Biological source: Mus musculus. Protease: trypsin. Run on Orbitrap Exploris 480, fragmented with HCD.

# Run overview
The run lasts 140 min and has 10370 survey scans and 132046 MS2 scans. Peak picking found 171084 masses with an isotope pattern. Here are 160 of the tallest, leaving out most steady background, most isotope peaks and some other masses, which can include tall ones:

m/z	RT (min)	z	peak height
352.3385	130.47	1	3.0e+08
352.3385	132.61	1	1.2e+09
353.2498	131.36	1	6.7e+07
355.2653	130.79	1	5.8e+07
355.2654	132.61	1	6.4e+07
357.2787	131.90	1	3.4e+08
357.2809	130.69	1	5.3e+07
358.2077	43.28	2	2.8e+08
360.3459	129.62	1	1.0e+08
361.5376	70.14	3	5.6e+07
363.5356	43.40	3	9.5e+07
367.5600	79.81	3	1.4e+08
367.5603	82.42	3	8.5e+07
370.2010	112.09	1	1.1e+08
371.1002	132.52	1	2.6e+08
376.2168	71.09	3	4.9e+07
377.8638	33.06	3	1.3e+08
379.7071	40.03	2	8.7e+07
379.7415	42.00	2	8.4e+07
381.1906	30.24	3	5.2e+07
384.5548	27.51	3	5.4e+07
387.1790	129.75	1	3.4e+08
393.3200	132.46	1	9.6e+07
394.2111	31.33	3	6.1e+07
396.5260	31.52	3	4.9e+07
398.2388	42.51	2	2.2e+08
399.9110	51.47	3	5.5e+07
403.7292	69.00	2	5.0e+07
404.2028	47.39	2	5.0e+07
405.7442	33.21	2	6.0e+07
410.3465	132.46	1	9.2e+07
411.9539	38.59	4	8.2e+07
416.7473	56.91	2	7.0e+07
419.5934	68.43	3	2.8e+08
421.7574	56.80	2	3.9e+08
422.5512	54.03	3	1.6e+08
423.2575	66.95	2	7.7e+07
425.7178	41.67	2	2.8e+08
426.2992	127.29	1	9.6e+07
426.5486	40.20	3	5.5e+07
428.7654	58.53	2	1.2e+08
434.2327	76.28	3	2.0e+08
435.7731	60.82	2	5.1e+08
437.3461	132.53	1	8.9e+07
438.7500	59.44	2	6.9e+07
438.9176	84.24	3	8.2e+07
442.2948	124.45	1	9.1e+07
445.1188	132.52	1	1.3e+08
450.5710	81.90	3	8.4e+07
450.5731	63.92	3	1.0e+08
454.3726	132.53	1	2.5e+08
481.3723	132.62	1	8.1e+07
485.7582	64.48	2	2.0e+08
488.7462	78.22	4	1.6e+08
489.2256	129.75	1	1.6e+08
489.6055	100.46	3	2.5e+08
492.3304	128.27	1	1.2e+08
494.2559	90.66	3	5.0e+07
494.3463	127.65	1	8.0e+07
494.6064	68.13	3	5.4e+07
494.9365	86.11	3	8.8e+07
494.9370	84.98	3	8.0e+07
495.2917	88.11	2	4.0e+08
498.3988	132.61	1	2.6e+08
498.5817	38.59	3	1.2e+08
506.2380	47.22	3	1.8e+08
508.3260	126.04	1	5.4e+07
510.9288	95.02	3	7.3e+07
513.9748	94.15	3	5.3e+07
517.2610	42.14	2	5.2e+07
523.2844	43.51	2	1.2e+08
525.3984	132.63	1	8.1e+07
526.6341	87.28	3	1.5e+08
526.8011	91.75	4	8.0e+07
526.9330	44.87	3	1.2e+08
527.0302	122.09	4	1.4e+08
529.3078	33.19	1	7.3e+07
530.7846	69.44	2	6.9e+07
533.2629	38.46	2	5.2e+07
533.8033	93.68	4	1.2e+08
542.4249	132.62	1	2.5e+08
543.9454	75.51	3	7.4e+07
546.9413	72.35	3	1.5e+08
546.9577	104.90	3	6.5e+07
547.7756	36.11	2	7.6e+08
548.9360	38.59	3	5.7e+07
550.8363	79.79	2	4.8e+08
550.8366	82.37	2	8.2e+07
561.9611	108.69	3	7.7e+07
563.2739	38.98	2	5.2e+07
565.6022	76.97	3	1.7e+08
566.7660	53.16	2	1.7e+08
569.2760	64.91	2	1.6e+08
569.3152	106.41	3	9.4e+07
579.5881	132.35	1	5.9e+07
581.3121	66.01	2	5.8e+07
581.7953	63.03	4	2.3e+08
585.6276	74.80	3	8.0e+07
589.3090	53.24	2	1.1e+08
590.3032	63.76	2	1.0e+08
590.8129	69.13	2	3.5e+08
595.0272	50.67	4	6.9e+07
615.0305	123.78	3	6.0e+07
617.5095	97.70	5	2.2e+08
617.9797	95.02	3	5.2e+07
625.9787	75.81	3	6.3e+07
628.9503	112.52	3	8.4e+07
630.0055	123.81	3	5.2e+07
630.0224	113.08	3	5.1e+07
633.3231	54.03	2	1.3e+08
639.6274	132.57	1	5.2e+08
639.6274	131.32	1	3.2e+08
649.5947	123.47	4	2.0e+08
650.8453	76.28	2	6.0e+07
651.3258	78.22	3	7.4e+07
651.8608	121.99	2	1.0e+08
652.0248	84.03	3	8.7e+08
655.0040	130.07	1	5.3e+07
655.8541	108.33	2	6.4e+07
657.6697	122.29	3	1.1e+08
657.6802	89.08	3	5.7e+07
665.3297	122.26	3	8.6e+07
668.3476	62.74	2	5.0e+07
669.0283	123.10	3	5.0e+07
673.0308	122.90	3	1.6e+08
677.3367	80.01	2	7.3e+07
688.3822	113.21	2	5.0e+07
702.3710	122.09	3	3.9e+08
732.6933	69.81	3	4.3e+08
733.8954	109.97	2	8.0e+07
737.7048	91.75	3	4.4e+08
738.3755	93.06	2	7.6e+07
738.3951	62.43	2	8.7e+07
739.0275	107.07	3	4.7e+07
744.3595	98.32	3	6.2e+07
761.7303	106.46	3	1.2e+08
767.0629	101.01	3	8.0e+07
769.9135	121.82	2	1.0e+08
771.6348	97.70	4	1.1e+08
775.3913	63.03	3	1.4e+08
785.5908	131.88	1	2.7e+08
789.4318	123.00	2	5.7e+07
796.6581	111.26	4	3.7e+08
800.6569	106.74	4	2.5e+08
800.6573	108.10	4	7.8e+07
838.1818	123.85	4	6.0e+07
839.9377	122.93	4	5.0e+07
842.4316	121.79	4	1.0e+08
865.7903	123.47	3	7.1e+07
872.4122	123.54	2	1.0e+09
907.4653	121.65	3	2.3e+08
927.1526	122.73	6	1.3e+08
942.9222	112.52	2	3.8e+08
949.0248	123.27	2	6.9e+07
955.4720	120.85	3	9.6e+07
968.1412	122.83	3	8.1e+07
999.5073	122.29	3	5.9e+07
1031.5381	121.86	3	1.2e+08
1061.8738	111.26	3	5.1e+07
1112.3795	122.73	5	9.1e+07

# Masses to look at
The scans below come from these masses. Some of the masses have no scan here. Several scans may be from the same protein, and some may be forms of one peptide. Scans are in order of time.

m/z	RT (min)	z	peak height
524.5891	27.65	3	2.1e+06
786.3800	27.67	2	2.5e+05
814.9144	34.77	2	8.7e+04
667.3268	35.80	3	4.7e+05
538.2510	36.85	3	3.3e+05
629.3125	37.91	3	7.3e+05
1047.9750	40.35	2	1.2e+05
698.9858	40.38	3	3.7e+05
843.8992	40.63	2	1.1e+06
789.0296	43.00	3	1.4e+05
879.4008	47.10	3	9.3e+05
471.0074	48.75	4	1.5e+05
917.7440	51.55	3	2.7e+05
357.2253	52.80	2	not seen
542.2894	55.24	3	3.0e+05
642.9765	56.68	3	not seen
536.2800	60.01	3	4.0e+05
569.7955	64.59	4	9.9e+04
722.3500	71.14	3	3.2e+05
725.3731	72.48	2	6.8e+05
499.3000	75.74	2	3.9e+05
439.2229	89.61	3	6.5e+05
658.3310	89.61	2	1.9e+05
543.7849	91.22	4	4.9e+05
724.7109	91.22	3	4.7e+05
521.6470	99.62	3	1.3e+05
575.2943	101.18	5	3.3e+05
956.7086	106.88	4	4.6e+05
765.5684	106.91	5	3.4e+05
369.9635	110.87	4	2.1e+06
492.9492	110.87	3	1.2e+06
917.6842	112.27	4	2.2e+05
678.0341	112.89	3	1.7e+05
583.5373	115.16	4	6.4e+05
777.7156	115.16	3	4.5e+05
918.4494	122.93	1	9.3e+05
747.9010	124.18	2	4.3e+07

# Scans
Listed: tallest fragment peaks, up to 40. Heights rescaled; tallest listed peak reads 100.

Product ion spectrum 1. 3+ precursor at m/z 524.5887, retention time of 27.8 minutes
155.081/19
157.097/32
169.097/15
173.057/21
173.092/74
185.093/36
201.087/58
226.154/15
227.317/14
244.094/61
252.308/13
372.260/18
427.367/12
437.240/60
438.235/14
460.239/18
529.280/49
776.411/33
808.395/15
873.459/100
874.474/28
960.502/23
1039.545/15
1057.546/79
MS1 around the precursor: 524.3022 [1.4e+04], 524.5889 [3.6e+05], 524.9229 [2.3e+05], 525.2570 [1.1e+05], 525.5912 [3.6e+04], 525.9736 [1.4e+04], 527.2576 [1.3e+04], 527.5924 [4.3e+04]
First choice: AEDGAAPSPSSETPKK
Confidence: 0.90
Alternatives: none
Fragment assignments: {"372.260": "y3", "776.411": "y7", "873.459": "y8", "437.240": "y8^2", "960.502": "y9", "1057.546": "y10", "529.280": "y10^2", "201.087": "b2", "1039.545": "y10-H2O", "173.092": "a2", "157.097": "PS-CO internal", "169.097": "AP internal", "173.057": "DG internal", "185.093": "PS internal", "226.154": "PK internal", "244.094": "DGA internal"}

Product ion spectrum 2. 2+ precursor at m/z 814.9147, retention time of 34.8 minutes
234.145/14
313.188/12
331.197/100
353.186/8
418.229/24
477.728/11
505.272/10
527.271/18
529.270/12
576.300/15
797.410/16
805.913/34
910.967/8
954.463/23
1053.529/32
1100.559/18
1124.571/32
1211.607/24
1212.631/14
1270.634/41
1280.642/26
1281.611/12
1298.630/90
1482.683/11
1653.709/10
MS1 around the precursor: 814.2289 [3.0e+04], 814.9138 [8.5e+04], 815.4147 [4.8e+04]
First choice: ATAERPGEAAVASSPSK
Confidence: 0.90
Alternatives: none
Fragment assignments: {"234.145": "y2", "331.197": "y3", "418.229": "y4", "576.300": "y6", "1100.559": "y12", "529.270": "b5", "954.463": "b10", "477.728": "b10^2", "1053.529": "b11", "527.271": "b11^2", "1124.571": "b12", "1211.607": "b13", "1298.630": "b14", "313.188": "y3-H2O", "1281.611": "b14-NH3", "1270.634": "a14", "805.913": "p-H2O^2"}

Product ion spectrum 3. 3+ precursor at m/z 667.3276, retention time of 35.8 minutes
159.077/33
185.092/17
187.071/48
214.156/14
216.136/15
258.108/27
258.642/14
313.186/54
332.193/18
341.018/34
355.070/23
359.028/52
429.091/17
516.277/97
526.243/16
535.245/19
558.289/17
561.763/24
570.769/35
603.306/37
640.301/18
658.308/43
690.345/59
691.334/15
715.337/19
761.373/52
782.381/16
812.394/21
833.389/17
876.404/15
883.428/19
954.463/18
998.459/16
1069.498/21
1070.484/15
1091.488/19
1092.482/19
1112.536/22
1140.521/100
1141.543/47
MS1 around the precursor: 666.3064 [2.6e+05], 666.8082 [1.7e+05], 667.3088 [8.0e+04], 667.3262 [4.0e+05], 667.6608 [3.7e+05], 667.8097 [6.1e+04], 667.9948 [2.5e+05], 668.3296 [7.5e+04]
First choice: GEATAERPGEAAVASSPSKAN
Confidence: 0.99
Alternatives: none
Fragment assignments: {"332.193": "y3", "516.277": "y5", "258.642": "y5^2", "603.306": "y6", "690.345": "y7", "761.373": "y8", "187.071": "b2", "258.108": "b3", "715.337": "b7", "812.394": "b8", "998.459": "b10", "1069.498": "b11", "535.245": "b11^2", "1140.521": "b12", "570.769": "b12^2", "526.243": "b11-H2O^2", "561.763": "b12-H2O^2", "782.381": "b17-H2O^2", "159.077": "a2", "1112.536": "a12", "185.092": "SP internal", "216.136": "SK internal", "313.186": "PSK internal"}

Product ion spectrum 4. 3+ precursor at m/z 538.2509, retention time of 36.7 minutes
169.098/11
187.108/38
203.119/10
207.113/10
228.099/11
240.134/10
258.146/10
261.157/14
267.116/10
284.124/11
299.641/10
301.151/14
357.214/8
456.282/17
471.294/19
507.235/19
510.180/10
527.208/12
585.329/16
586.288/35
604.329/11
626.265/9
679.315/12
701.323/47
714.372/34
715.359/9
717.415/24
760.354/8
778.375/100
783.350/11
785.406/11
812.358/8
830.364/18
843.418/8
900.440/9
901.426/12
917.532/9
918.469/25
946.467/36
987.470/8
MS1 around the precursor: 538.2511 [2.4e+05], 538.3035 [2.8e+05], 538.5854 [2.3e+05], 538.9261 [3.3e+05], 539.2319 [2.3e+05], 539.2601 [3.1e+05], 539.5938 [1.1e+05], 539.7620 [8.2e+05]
First choice: QHM(ox)NVSGEENPLNK
Confidence: 0.99
Alternatives: none
Fragment assignments: {"261.157": "y2", "471.294": "y4", "585.329": "y5", "714.372": "y6", "843.418": "y7", "900.440": "y8", "987.470": "y9", "527.208": "b4", "626.265": "b5", "357.214": "y3-NH3", "510.180": "b4-NH3", "301.151": "NVS internal"}

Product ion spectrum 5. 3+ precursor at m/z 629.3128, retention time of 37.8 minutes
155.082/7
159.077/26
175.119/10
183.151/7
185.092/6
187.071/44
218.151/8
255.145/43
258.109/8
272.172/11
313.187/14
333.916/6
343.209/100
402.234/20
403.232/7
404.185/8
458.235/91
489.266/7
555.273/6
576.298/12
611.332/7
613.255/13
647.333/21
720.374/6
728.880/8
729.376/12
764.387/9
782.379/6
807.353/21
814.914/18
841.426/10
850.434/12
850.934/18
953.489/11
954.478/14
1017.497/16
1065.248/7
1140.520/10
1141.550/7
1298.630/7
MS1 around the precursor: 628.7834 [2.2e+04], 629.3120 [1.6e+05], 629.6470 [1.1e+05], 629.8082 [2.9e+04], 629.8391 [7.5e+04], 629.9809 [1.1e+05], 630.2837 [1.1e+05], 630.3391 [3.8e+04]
Against scan 3, this peptide measures about 114.04 Da lighter. The peaks in common include that scan's b2, b3 and b12. Moved by the same mass: scan 3's y3 to 218.151 (y2 here), y5 to 402.234 (y4 here), y6 to 489.266 (y5 here), y7 to 576.298 (y6 here), y8 to 647.333 (y7 here).
First choice: GEATAERPGEAAVASSPSKA
Confidence: 0.99
Alternatives: none
Fragment assignments: {"218.151": "y2", "402.234": "y4", "489.266": "y5", "576.298": "y6", "647.333": "y7", "728.880": "y15^2", "764.387": "y16^2", "814.914": "y17^2", "850.434": "y18^2", "187.071": "b2", "258.109": "b3", "1140.520": "b12", "729.376": "y8-NH3", "841.426": "y18-H2O^2", "782.379": "b17-H2O^2", "159.077": "a2", "313.187": "PSK internal", "458.235": "TAER internal", "850.934": "y18^2+i"}

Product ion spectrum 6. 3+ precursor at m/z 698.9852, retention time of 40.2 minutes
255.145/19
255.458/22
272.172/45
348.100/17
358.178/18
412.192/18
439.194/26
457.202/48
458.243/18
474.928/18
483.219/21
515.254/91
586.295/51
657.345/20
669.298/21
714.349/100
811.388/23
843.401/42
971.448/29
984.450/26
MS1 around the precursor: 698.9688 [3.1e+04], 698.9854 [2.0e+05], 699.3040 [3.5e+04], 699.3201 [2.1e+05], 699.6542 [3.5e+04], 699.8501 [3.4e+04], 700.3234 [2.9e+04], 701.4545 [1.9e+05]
First choice: GEGAAAPGEQAGGAGAEGAAGGEPR
Confidence: 0.90
Alternatives: none
Fragment assignments: {"272.172": "y2", "458.243": "y4", "515.254": "y5", "586.295": "y6", "714.349": "y8", "843.401": "y9", "971.448": "y11", "457.202": "b6", "255.145": "y2-NH3", "439.194": "b6-H2O", "483.219": "PGEQA internal"}

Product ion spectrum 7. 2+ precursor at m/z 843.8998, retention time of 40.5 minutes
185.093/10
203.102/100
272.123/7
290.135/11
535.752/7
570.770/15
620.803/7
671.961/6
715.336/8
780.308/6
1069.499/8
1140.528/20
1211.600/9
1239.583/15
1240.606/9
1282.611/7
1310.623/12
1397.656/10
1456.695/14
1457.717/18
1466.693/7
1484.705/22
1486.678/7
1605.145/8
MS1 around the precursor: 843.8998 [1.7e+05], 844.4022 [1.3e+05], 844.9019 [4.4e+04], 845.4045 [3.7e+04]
Compared with scan 5, this peptide measures about 199.13 Da lighter. Shared peaks include scan 5's b12. Moved by the same mass: that scan's y4 to 203.102 (y2 here), y5 to 290.135 (y3 here).
First choice: GEATAERPGEAAVASSPS
Confidence: 0.90
Alternatives: none
Fragment assignments: {"203.102": "y2", "290.135": "y3", "715.336": "b7", "1069.499": "b11", "1140.528": "b12", "570.770": "b12^2", "1239.583": "b13", "1310.623": "b14", "1397.656": "b15", "1484.705": "b16", "185.093": "y2-H2O", "272.123": "y3-H2O", "620.803": "y13-NH3^2", "1466.693": "b16-H2O", "1211.600": "a13", "1456.695": "a16"}

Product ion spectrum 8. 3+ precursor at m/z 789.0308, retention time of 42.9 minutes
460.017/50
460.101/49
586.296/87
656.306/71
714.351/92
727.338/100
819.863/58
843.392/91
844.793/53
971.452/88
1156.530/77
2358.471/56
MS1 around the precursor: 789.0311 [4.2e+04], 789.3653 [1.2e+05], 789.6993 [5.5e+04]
Compared with scan 6, the neutral mass is about 270.14 Da heavier. The peaks in common include that scan's y6, y8, y9 and y11. Shifted by that mass: scan 6's b6 to 727.338 (b10 here).
First choice: AAAGGEGAAAPGEQAGGAGAEGAAGGEPR
Confidence: 0.90
Alternatives: none
Fragment assignments: {"586.296": "y6", "714.351": "y8", "843.392": "y9", "971.452": "y11", "1156.530": "y14", "819.863": "y19^2", "656.306": "b9", "727.338": "b10"}

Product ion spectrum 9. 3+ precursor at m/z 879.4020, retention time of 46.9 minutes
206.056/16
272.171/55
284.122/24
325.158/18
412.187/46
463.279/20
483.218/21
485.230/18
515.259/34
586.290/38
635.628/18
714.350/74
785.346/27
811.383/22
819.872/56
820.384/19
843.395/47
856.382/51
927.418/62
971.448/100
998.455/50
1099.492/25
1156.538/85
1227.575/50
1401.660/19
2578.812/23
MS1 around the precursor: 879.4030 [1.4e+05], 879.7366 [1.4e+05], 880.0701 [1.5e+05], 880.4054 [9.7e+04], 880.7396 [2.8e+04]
Relative to scan 8, this peptide measures about 271.11 Da heavier. Shared peaks include that scan's y6, y8, y9, y11, y14 and y19^2. Moved by the same mass: that scan's b9 to 927.418 (b12 here), b10 to 998.455 (b13 here).
First choice: EAAAAAGGEGAAAPGEQAGGAGAEGAAGGEPR
Confidence: 0.85
Alternatives: none
Fragment assignments: {"272.171": "y2", "515.259": "y5", "586.290": "y6", "714.350": "y8", "843.395": "y9", "971.448": "y11", "1099.492": "y13", "1156.538": "y14", "1227.575": "y15", "819.872": "y19^2", "485.230": "b6", "785.346": "b10", "856.382": "b11", "927.418": "b12", "998.455": "b13", "284.122": "PGE internal", "483.218": "PGEQA internal"}

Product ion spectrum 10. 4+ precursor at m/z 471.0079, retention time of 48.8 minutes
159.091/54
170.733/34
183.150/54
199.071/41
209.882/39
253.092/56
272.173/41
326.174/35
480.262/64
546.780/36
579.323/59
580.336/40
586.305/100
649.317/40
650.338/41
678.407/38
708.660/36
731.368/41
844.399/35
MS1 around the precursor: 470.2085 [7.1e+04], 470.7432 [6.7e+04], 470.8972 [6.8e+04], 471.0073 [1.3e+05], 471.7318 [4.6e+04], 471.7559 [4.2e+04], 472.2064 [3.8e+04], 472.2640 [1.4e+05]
First choice: HDVKVPLDSTGSELKQK
Confidence: 0.90
Alternatives: none
Fragment assignments: {"253.092": "b2", "480.262": "b4", "579.323": "b5", "546.780": "b10^2", "731.368": "b14-NH3^2", "326.174": "PLD internal"}

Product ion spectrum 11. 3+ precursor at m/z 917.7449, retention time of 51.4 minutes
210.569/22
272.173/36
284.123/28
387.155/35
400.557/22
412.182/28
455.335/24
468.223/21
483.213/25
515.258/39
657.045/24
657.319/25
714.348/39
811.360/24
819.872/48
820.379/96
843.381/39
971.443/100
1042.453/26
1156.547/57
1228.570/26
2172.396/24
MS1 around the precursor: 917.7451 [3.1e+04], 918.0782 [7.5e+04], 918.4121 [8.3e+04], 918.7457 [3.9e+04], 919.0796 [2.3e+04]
Compared with scan 9, this peptide measures about 115.03 Da heavier. Recurring here: scan 9's y2, y5, y8, y9, y11, y14 and y19^2. Moved by the same mass: that scan's b12 to 1042.453 (b13 here).
First choice: DEAAAAAGGEGAAAPGEQAGGAGAEGAAGGEPR
Confidence: 0.90
Alternatives: none
Fragment assignments: {"272.173": "y2", "515.258": "y5", "657.319": "y7", "714.348": "y8", "843.381": "y9", "971.443": "y11", "1156.547": "y14", "819.872": "y19^2", "387.155": "b4", "1042.453": "b13", "811.360": "y19-NH3^2", "284.123": "PGE internal", "412.182": "PGEQ internal"}

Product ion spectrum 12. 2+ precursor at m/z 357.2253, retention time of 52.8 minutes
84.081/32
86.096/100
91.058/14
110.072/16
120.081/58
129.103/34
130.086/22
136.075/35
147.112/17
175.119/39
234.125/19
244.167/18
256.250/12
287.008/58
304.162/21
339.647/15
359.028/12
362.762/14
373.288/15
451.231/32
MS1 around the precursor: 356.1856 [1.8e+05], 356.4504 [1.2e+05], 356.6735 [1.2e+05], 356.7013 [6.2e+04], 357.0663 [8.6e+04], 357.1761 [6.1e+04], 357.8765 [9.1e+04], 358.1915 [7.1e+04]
First choice: no peptide assigned

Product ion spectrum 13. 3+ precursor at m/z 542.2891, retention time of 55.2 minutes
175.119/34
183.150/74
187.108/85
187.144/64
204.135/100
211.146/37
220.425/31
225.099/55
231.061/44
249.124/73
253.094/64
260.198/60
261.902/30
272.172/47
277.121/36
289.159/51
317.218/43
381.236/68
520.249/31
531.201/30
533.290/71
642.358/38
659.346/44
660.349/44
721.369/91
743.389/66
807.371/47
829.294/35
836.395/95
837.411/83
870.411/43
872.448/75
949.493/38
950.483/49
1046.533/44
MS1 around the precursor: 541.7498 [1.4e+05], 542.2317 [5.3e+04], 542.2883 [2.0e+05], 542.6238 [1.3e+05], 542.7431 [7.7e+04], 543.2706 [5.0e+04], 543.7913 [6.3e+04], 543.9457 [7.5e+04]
First choice: HDVKVPLDSTGSELK
Confidence: 0.99
Alternatives: none
Fragment assignments: {"260.198": "y2", "533.290": "y5", "721.369": "y7", "836.395": "y8", "949.493": "y9", "1046.533": "y10", "253.094": "b2", "659.346": "b6-NH3", "225.099": "a2"}

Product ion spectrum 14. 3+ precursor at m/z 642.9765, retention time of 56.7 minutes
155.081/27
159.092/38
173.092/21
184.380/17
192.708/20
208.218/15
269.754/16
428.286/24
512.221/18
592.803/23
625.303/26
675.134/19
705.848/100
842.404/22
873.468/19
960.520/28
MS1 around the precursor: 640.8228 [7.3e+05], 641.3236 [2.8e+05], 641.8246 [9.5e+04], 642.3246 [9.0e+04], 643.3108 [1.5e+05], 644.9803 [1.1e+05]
First choice: ATASWPESHSSAESAPLAK
Confidence: 0.90
Alternatives: none
Fragment assignments: {"428.286": "y4", "873.468": "y9", "592.803": "y12^2", "705.848": "y14^2", "842.404": "y16^2", "173.092": "b2", "155.081": "b2-H2O", "159.092": "imm. W"}

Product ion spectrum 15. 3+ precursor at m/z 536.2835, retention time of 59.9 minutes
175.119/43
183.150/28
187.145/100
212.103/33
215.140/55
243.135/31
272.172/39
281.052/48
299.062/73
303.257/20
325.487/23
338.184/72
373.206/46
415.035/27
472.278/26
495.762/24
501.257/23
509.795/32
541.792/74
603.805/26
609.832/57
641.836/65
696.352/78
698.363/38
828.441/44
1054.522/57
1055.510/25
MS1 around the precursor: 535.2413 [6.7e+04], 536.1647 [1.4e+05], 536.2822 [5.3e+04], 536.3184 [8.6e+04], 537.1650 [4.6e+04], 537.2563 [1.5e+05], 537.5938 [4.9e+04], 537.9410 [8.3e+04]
First choice: GGPLAEPRPLM(ox)AEPR
Confidence: 0.90
Alternatives: none
Fragment assignments: {"175.119": "y1", "272.172": "y2", "541.792": "y9^2", "641.836": "y11^2", "212.103": "b3", "509.795": "y9-CH4SO^2", "609.832": "y11-CH4SO^2"}

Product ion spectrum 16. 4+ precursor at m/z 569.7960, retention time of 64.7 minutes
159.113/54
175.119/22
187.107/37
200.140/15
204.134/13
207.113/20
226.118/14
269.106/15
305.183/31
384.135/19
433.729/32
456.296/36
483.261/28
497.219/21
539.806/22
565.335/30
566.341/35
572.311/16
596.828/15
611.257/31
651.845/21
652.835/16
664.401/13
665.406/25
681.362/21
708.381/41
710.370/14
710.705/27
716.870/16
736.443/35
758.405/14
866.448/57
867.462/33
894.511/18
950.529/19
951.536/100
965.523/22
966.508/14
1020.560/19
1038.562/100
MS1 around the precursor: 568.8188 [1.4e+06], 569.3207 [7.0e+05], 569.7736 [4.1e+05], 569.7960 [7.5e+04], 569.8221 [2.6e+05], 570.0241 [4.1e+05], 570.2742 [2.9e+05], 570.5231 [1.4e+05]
First choice: unidentified
Some peaks fit a peptide that may have been co-isolated: MHDLNTDQENLVGTHDAPIR (4+, m/z 569.77): y1 175.119, b2 269.106, b3 384.135, y4 456.296, b4 497.219, b5 611.257, y6 708.381, y8 866.448, y9 965.523

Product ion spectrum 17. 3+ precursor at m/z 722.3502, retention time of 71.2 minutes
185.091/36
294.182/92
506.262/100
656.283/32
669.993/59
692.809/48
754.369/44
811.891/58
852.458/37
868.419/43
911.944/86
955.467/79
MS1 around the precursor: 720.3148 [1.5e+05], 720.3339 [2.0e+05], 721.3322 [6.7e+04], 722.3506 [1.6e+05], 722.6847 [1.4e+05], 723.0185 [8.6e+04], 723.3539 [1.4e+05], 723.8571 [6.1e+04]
First choice: SAPSSLDSATRDPSTSVPDFK
Confidence: 0.90
Alternatives: none
Fragment assignments: {"294.182": "y2", "506.262": "y4", "754.369": "y14^2", "811.891": "y15^2", "868.419": "y16^2", "911.944": "y17^2", "955.467": "y18^2", "185.091": "PS internal"}

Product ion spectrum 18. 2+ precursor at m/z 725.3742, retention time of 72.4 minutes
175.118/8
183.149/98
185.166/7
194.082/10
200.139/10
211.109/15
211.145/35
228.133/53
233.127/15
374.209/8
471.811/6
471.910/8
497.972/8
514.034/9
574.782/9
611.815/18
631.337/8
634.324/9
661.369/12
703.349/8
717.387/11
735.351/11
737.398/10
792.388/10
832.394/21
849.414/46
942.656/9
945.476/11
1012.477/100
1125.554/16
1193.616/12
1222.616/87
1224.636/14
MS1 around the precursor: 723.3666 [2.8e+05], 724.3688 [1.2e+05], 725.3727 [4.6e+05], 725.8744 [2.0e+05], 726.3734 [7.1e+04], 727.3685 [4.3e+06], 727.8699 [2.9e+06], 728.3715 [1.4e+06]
First choice: VQPIYGGTNEIMK
Confidence: 0.99
Alternatives: none
Fragment assignments: {"634.324": "y5", "792.388": "y7", "849.414": "y8", "1012.477": "y9", "1125.554": "y10", "1222.616": "y11", "611.815": "y11^2", "228.133": "b2", "374.209": "y3-NH3", "832.394": "y8-NH3", "211.109": "b2-NH3", "200.139": "a2", "183.149": "PI-CO internal", "211.145": "PI internal"}

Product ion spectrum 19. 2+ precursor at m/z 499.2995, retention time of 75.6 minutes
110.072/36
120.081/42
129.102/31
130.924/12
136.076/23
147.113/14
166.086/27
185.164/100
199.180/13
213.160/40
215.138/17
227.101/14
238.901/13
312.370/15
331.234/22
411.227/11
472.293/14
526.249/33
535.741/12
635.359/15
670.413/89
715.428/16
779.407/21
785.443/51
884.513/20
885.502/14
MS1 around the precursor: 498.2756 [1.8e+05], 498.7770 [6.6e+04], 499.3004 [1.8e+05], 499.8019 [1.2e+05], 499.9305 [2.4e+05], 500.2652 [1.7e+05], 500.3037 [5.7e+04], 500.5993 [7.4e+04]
First choice: IVDPEIALK
Confidence: 0.99
Alternatives: none
Fragment assignments: {"147.113": "y1", "331.234": "y3", "670.413": "y6", "785.443": "y7", "884.513": "y8", "213.160": "b2", "129.102": "y1-H2O", "185.164": "a2", "227.101": "PE internal", "411.227": "PEIA internal"}

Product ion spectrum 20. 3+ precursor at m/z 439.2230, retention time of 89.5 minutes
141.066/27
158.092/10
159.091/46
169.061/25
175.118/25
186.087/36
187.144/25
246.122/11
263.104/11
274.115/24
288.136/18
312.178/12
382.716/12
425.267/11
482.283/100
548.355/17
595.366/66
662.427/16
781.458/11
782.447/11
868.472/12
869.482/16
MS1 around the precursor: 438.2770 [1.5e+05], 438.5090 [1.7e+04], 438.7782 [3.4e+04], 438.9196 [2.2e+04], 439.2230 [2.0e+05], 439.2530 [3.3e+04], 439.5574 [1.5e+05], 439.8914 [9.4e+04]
First choice: ANFDSWIGLHR
Confidence: 0.99
Alternatives: none
Fragment assignments: {"175.118": "y1", "312.178": "y2", "425.267": "y3", "482.283": "y4", "595.366": "y5", "781.458": "y6", "868.472": "y7", "186.087": "b2", "382.716": "y6-NH3^2", "169.061": "b2-NH3", "158.092": "a2", "263.104": "FD internal", "159.091": "imm. W"}

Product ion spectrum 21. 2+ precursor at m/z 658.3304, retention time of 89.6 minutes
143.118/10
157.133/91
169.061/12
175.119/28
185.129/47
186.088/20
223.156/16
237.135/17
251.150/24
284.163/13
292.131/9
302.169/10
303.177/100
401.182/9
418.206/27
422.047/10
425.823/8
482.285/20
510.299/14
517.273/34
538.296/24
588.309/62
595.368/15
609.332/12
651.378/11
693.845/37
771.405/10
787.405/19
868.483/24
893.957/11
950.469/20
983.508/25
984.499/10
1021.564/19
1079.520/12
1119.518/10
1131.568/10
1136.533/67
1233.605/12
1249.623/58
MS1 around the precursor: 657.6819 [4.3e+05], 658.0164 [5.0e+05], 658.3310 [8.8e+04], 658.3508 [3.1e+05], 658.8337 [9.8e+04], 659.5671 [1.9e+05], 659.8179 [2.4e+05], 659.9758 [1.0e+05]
Same neutral mass as scan 20, at another charge and at about the same time. Shared peaks include scan 20's b2, y1, y4, y5 and y7.
First choice: ANFDSWIGLHR
Confidence: 0.90
Alternatives: none
Fragment assignments: {"175.119": "y1", "482.285": "y4", "595.368": "y5", "868.483": "y7", "983.508": "y8", "186.088": "b2", "169.061": "b2-NH3"}
Probable co-eluting peptide: LASTLVHLGEYQAAVDGAR (3+, m/z 657.68): b2 185.129, y3 303.177, y4 418.206, y5 517.273, y6 588.309, y8 787.405, y9 950.469, b10 1021.564, y10 1079.520, y11 1136.533, y12 1249.623

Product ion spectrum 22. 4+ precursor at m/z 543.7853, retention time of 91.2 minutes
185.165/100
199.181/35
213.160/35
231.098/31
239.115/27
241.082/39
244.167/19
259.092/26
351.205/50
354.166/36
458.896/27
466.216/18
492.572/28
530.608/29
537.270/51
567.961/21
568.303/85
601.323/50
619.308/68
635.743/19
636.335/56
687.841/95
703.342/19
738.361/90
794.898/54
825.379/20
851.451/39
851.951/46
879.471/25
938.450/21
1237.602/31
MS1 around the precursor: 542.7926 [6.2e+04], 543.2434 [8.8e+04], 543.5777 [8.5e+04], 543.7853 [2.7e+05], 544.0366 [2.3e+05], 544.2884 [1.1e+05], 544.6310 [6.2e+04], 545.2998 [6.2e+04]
First choice: EEIVLLTHGDSVDKVADGFK
Confidence: 0.99
Alternatives: none
Fragment assignments: {"351.205": "y3", "537.270": "y5", "636.335": "y6", "879.471": "y8", "1237.602": "y12", "619.308": "y12^2", "687.841": "y13^2", "458.896": "y13^3", "738.361": "y14^2", "492.572": "y14^3", "794.898": "y15^2", "851.451": "y16^2", "567.961": "y16^3", "259.092": "b2", "241.082": "b2-H2O", "354.166": "b3-H2O", "231.098": "a2", "185.165": "IV-CO internal", "213.160": "IV internal", "239.115": "TH internal", "851.951": "y16^2+i"}

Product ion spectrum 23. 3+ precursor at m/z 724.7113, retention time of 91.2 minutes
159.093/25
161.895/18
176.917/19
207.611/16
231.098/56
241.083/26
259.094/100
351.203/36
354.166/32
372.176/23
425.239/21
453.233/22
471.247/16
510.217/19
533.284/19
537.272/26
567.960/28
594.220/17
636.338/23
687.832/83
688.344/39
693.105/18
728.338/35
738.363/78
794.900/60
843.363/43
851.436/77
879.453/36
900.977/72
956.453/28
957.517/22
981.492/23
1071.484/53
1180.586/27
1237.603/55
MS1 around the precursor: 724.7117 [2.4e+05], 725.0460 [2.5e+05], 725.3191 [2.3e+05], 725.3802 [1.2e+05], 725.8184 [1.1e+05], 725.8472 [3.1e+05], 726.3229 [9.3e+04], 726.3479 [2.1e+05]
The same neutral mass as scan 22, in a different charge state and at about the same time. Recurring here: scan 22's y5, y6, y8, y12, y13^2, y14^2, y15^2 and y16^2.
First choice: EEIVLLTHGDSVDKVADGFK
Confidence: 0.99
Alternatives: none
Fragment assignments: {"351.203": "y3", "537.272": "y5", "636.338": "y6", "879.453": "y8", "533.284": "y10^2", "1180.586": "y11", "1237.603": "y12", "687.832": "y13^2", "738.363": "y14^2", "794.900": "y15^2", "851.436": "y16^2", "900.977": "y17^2", "957.517": "y18^2", "259.094": "b2", "372.176": "b3", "471.247": "b4", "241.083": "b2-H2O", "354.166": "b3-H2O", "453.233": "b4-H2O", "231.098": "a2"}

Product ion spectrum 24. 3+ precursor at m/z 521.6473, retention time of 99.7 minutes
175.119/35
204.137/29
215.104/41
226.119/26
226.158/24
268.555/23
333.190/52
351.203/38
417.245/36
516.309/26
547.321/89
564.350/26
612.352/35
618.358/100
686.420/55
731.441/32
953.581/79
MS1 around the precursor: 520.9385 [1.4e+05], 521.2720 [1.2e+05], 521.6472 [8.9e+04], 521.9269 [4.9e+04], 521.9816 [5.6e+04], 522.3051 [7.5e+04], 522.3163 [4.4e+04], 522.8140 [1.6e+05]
First choice: VDVPKAPGLGLVLER
Confidence: 0.90
Alternatives: none
Fragment assignments: {"175.119": "y1", "417.245": "y3", "516.309": "y4", "686.420": "y6", "953.581": "y9", "215.104": "b2", "226.119": "APG internal", "564.350": "PKAPGL internal"}
Probable co-eluting peptide: VDFPQDQLATLTGR (3+, m/z 520.94): y3 333.190, y5 547.321, y6 618.358, y7 731.441

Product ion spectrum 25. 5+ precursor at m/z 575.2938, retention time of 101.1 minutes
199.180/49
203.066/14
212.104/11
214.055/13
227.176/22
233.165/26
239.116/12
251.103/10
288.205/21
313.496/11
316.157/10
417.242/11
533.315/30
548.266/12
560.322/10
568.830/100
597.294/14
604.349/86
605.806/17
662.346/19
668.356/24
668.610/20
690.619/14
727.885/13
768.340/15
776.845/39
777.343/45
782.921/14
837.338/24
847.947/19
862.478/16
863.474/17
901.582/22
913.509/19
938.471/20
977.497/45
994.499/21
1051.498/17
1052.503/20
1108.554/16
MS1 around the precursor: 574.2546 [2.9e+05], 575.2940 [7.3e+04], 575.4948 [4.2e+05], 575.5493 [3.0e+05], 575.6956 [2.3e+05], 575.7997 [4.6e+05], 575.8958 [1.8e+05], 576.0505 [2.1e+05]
First choice: unknown

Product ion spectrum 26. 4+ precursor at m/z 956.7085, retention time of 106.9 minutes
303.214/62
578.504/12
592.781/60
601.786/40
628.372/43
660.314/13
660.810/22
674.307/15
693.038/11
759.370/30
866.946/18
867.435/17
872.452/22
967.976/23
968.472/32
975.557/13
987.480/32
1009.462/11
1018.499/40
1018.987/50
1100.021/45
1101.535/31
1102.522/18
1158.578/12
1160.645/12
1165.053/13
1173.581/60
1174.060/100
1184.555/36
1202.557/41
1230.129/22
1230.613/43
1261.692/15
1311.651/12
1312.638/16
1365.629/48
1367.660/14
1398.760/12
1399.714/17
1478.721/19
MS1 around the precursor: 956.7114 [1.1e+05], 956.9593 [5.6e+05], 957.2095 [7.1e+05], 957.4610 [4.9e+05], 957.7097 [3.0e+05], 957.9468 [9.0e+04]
First choice: RLDSTGELDNTYIFYTSDNGYHTGQFSLPIDKR
Confidence: 0.99
Alternatives: none
Fragment assignments: {"303.214": "y2", "628.372": "y5", "975.557": "y8", "1160.645": "y10", "1261.692": "y11", "1398.760": "y12", "866.946": "y15^2", "967.976": "y17^2", "1018.499": "y18^2", "1100.021": "y19^2", "1173.581": "y20^2", "1311.651": "y22^2", "759.370": "b7", "872.452": "b8", "987.480": "b9", "1101.535": "b10", "1202.557": "b11", "601.786": "b11^2", "1365.629": "b12", "1478.721": "b13", "1165.053": "y20-NH3^2", "1184.555": "b11-H2O", "592.781": "b11-H2O^2", "674.307": "b12-H2O^2", "968.472": "y17^2+i"}

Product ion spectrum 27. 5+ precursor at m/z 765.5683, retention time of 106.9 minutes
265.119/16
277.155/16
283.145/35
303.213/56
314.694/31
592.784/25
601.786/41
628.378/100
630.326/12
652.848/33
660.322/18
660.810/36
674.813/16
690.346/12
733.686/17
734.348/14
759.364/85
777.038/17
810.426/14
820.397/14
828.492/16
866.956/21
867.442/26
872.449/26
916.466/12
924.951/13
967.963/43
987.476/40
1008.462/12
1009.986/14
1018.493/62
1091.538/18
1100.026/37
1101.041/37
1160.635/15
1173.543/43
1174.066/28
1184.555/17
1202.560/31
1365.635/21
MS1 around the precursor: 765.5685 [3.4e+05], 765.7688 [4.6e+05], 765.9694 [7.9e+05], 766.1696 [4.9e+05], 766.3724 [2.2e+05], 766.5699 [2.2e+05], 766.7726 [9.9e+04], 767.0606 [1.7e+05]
The same neutral mass as scan 26, in a different charge state and at about the same time. Recurring here: scan 26's b12, y2, y5, y10, y15^2, y17^2, y18^2 and y19^2.
First choice: RLDSTGELDNTYIFYTSDNGYHTGQFSLPIDKR
Confidence: 0.90
Alternatives: none
Fragment assignments: {"303.213": "y2", "628.378": "y5", "314.694": "y5^2", "828.492": "y7", "1160.635": "y10", "866.956": "y15^2", "967.963": "y17^2", "1018.493": "y18^2", "1100.026": "y19^2", "733.686": "y19^3", "1173.543": "y20^2", "820.397": "y21^3", "734.348": "y32^5", "630.326": "b6", "759.364": "b7", "872.449": "b8", "987.476": "b9", "1202.560": "b11", "601.786": "b11^2", "1365.635": "b12", "1009.986": "y18-NH3^2", "1184.555": "b11-H2O", "592.784": "b11-H2O^2", "674.813": "b12-NH3^2", "265.119": "TY internal", "277.155": "YI internal"}

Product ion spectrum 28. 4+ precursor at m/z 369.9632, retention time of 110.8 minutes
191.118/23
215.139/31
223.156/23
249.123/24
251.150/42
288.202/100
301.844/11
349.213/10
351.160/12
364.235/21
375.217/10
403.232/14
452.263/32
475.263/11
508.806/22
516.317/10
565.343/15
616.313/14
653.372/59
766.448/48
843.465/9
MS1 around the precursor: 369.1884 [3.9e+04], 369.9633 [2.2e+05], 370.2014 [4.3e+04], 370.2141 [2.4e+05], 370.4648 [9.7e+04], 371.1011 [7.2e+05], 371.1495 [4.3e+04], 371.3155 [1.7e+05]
First choice: AFEILHLHLDLR
Confidence: 0.99
Alternatives: none
Fragment assignments: {"288.202": "y2", "403.232": "y3", "516.317": "y4", "653.372": "y5", "766.448": "y6", "452.263": "y7^2", "301.844": "y7^3", "508.806": "y8^2", "565.343": "y9^2", "375.217": "y6-NH3^2", "191.118": "a2", "223.156": "LH-CO internal", "251.150": "LH internal", "364.235": "ILH internal"}

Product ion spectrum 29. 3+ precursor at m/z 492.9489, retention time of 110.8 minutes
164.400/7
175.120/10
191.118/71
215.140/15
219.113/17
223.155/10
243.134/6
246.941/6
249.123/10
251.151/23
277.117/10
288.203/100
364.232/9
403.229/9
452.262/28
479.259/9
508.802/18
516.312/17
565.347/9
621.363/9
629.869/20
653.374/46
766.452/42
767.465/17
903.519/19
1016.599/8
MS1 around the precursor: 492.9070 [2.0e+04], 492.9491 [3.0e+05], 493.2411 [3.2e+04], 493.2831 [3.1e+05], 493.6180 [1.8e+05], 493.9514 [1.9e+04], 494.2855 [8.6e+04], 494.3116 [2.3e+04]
The same neutral mass as scan 28, at another charge and at about the same time. The peaks in common include scan 28's y2, y3, y4, y5, y6, y7^2, y8^2 and y9^2.
First choice: AFEILHLHLDLR
Confidence: 0.99
Alternatives: none
Fragment assignments: {"175.120": "y1", "288.203": "y2", "403.229": "y3", "516.312": "y4", "653.374": "y5", "766.452": "y6", "903.519": "y7", "452.262": "y7^2", "1016.599": "y8", "508.802": "y8^2", "565.347": "y9^2", "629.869": "y10^2", "219.113": "b2", "621.363": "y10-NH3^2", "191.118": "a2", "215.140": "EI-CO internal", "223.155": "LH-CO internal", "243.134": "EI internal", "249.123": "FE-CO internal", "251.151": "LH internal", "277.117": "FE internal", "364.232": "ILH internal", "479.259": "LHLD internal"}

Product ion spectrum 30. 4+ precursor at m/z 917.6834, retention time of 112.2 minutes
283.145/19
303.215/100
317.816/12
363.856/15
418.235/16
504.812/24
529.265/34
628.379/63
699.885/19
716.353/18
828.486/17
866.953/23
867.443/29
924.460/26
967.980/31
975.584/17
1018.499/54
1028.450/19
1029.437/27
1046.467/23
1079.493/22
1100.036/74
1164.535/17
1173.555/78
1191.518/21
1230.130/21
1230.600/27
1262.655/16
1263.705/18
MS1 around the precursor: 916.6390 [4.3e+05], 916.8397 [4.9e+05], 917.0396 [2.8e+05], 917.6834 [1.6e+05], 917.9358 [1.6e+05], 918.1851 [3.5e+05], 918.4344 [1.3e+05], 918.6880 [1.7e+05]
Against scan 26, the neutral mass is about 156.10 Da lighter. Recurring here: that scan's y2, y5, y15^2, y17^2, y18^2, y19^2 and y20^2. Moved by the same mass: scan 26's b8 to 716.353 (b7 here), b11 to 1046.467 (b10 here).
First choice: LDSTGELDNTYIFYTSDNGYHTGQFSLPIDKR
Confidence: 0.90
Alternatives: none
Fragment assignments: {"303.215": "y2", "418.235": "y3", "628.379": "y5", "828.486": "y7", "699.885": "y12^2", "866.953": "y15^2", "924.460": "y16^2", "967.980": "y17^2", "1018.499": "y18^2", "1100.036": "y19^2", "1173.555": "y20^2", "716.353": "b7", "1046.467": "b10", "1164.535": "y20-H2O^2", "1028.450": "b10-H2O", "1029.437": "b10-NH3", "1191.518": "b11-H2O"}

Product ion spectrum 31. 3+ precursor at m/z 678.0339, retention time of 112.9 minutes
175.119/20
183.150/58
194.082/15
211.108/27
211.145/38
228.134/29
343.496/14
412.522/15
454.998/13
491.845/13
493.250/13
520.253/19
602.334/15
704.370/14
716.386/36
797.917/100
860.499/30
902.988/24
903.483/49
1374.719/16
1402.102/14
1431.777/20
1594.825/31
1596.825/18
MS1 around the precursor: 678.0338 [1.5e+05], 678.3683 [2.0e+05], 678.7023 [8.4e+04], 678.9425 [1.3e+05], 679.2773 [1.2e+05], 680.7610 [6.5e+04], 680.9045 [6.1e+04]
Against scan 18, this peptide measures about 582.35 Da heavier. Recurring here: that scan's b2. Shifted by that mass, divided by the ion's charge: scan 18's y7 to 1374.719 (y12 here), y8 to 1431.777 (y13 here), y9 to 1594.825 (y14 here), y11^2 to 902.988 (y16^2 here).
First choice: VQPIYGGTNEIMKELIAR
Confidence: 0.90
Alternatives: none
Fragment assignments: {"175.119": "y1", "860.499": "y7", "1374.719": "y12", "1431.777": "y13", "716.386": "y13^2", "1594.825": "y14", "797.917": "y14^2", "902.988": "y16^2", "228.134": "b2", "211.108": "b2-NH3", "183.150": "PI-CO internal", "211.145": "PI internal", "903.483": "y16^2+i"}

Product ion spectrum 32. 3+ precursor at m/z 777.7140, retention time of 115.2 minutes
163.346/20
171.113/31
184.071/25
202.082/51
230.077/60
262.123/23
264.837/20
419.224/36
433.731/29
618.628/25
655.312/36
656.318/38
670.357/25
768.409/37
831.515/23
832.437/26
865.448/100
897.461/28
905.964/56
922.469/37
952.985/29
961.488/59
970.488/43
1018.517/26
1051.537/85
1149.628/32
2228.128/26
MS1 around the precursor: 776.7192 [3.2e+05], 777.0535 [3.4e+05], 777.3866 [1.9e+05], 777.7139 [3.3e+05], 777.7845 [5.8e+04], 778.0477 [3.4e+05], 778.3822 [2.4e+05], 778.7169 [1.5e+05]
First choice: NDYQEEFQKVKDFLQSQGK
Confidence: 0.90
Alternatives: none
Fragment assignments: {"419.224": "y4", "922.469": "y8", "1149.628": "y10", "905.964": "y15^2", "1051.537": "y17^2", "230.077": "b2", "768.409": "y13-NH3^2", "832.437": "y14-H2O^2", "897.461": "y15-NH3^2", "961.488": "y16-NH3^2", "202.082": "a2"}

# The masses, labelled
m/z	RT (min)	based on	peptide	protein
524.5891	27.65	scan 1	AEDGAAPSPSSETPKK	Marcks
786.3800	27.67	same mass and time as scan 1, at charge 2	AEDGAAPSPSSETPKK	Marcks
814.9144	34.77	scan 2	ATAERPGEAAVASSPSK	Marcks
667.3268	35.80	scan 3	GEATAERPGEAAVASSPSKAN	Marcks
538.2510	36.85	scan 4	QHM(ox)NVSGEENPLNK	Rnpep
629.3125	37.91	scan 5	GEATAERPGEAAVASSPSKA	Marcks
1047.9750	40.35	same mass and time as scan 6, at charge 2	GEGAAAPGEQAGGAGAEGAAGGEPR	Marcks
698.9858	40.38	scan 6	GEGAAAPGEQAGGAGAEGAAGGEPR	Marcks
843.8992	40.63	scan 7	GEATAERPGEAAVASSPS	Marcks
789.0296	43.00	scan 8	AAAGGEGAAAPGEQAGGAGAEGAAGGEPR	Marcks
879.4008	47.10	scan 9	EAAAAAGGEGAAAPGEQAGGAGAEGAAGGEPR	Marcks
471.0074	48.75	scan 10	HDVKVPLDSTGSELKQK	Ubfd1
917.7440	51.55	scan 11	DEAAAAAGGEGAAAPGEQAGGAGAEGAAGGEPR	Marcks
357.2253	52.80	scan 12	unassigned	-
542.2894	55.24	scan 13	HDVKVPLDSTGSELK	Ubfd1
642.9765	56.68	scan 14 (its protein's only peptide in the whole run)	ATASWPESHSSAESAPLAK	Kdm3b (rests on one peptide)
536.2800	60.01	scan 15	GGPLAEPRPLM(ox)AEPR	Cstf2
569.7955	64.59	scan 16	unassigned	-
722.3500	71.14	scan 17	SAPSSLDSATRDPSTSVPDFK	Ppp6r1
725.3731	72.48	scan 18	VQPIYGGTNEIMK	Acadl
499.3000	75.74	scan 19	IVDPEIALK	Cstf2
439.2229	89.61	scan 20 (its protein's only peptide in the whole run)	ANFDSWIGLHR	Clec2d (or a close relative) (rests on one peptide)
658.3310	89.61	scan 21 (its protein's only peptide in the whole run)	ANFDSWIGLHR	Clec2d (or a close relative) (rests on one peptide)
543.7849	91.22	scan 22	EEIVLLTHGDSVDKVADGFK	Gmps
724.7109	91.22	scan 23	EEIVLLTHGDSVDKVADGFK	Gmps
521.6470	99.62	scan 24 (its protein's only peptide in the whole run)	VDVPKAPGLGLVLER	Pus1 (rests on one peptide)
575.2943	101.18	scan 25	unassigned	-
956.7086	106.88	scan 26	RLDSTGELDNTYIFYTSDNGYHTGQFSLPIDKR	Gns
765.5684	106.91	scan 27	RLDSTGELDNTYIFYTSDNGYHTGQFSLPIDKR	Gns
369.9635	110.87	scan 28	AFEILHLHLDLR	Rnpep
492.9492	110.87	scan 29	AFEILHLHLDLR	Rnpep
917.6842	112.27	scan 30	LDSTGELDNTYIFYTSDNGYHTGQFSLPIDKR	Gns
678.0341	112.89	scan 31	VQPIYGGTNEIMKELIAR	Acadl
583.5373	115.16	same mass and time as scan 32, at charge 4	NDYQEEFQKVKDFLQSQGK	Rnpep
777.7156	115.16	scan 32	NDYQEEFQKVKDFLQSQGK	Rnpep
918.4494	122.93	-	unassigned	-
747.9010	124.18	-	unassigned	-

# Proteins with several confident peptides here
- Scans 1, 2, 3, 5, 6, 7, 8, 9 and 11: 9 peptides of Myristoylated alanine-rich C-kinase substrate (Marcks, P26645). These scans cover residues 12-32, 131-146 and 187-219 of its 309 residues.
- Scans 4, 28, 29 and 32: 3 peptides of Aminopeptidase B (Rnpep, Q8VCT3). These scans cover residues 33-44, 381-394 and 582-600 of its 650 residues.
- Scans 10 and 13: 2 peptides of Ubiquitin domain-containing protein UBFD1 (Ubfd1, Q78JW9). These scans cover residues 156-172 of its 368 residues.
- Scans 15 and 19: 2 peptides of Cleavage stimulation factor subunit 2 (Cstf2, Q8BIQ5). These scans cover residues 181-189 and 377-391 of its 580 residues.
- Scans 18 and 31: 2 peptides of Long-chain specific acyl-CoA dehydrogenase, mitochondrial (Acadl, P51174). These scans cover residues 407-424 of its 430 residues.
- Scans 26, 27 and 30: 2 peptides of N-acetylglucosamine-6-sulfatase (Gns, Q8BFR4). These scans cover residues 301-333 of its 544 residues.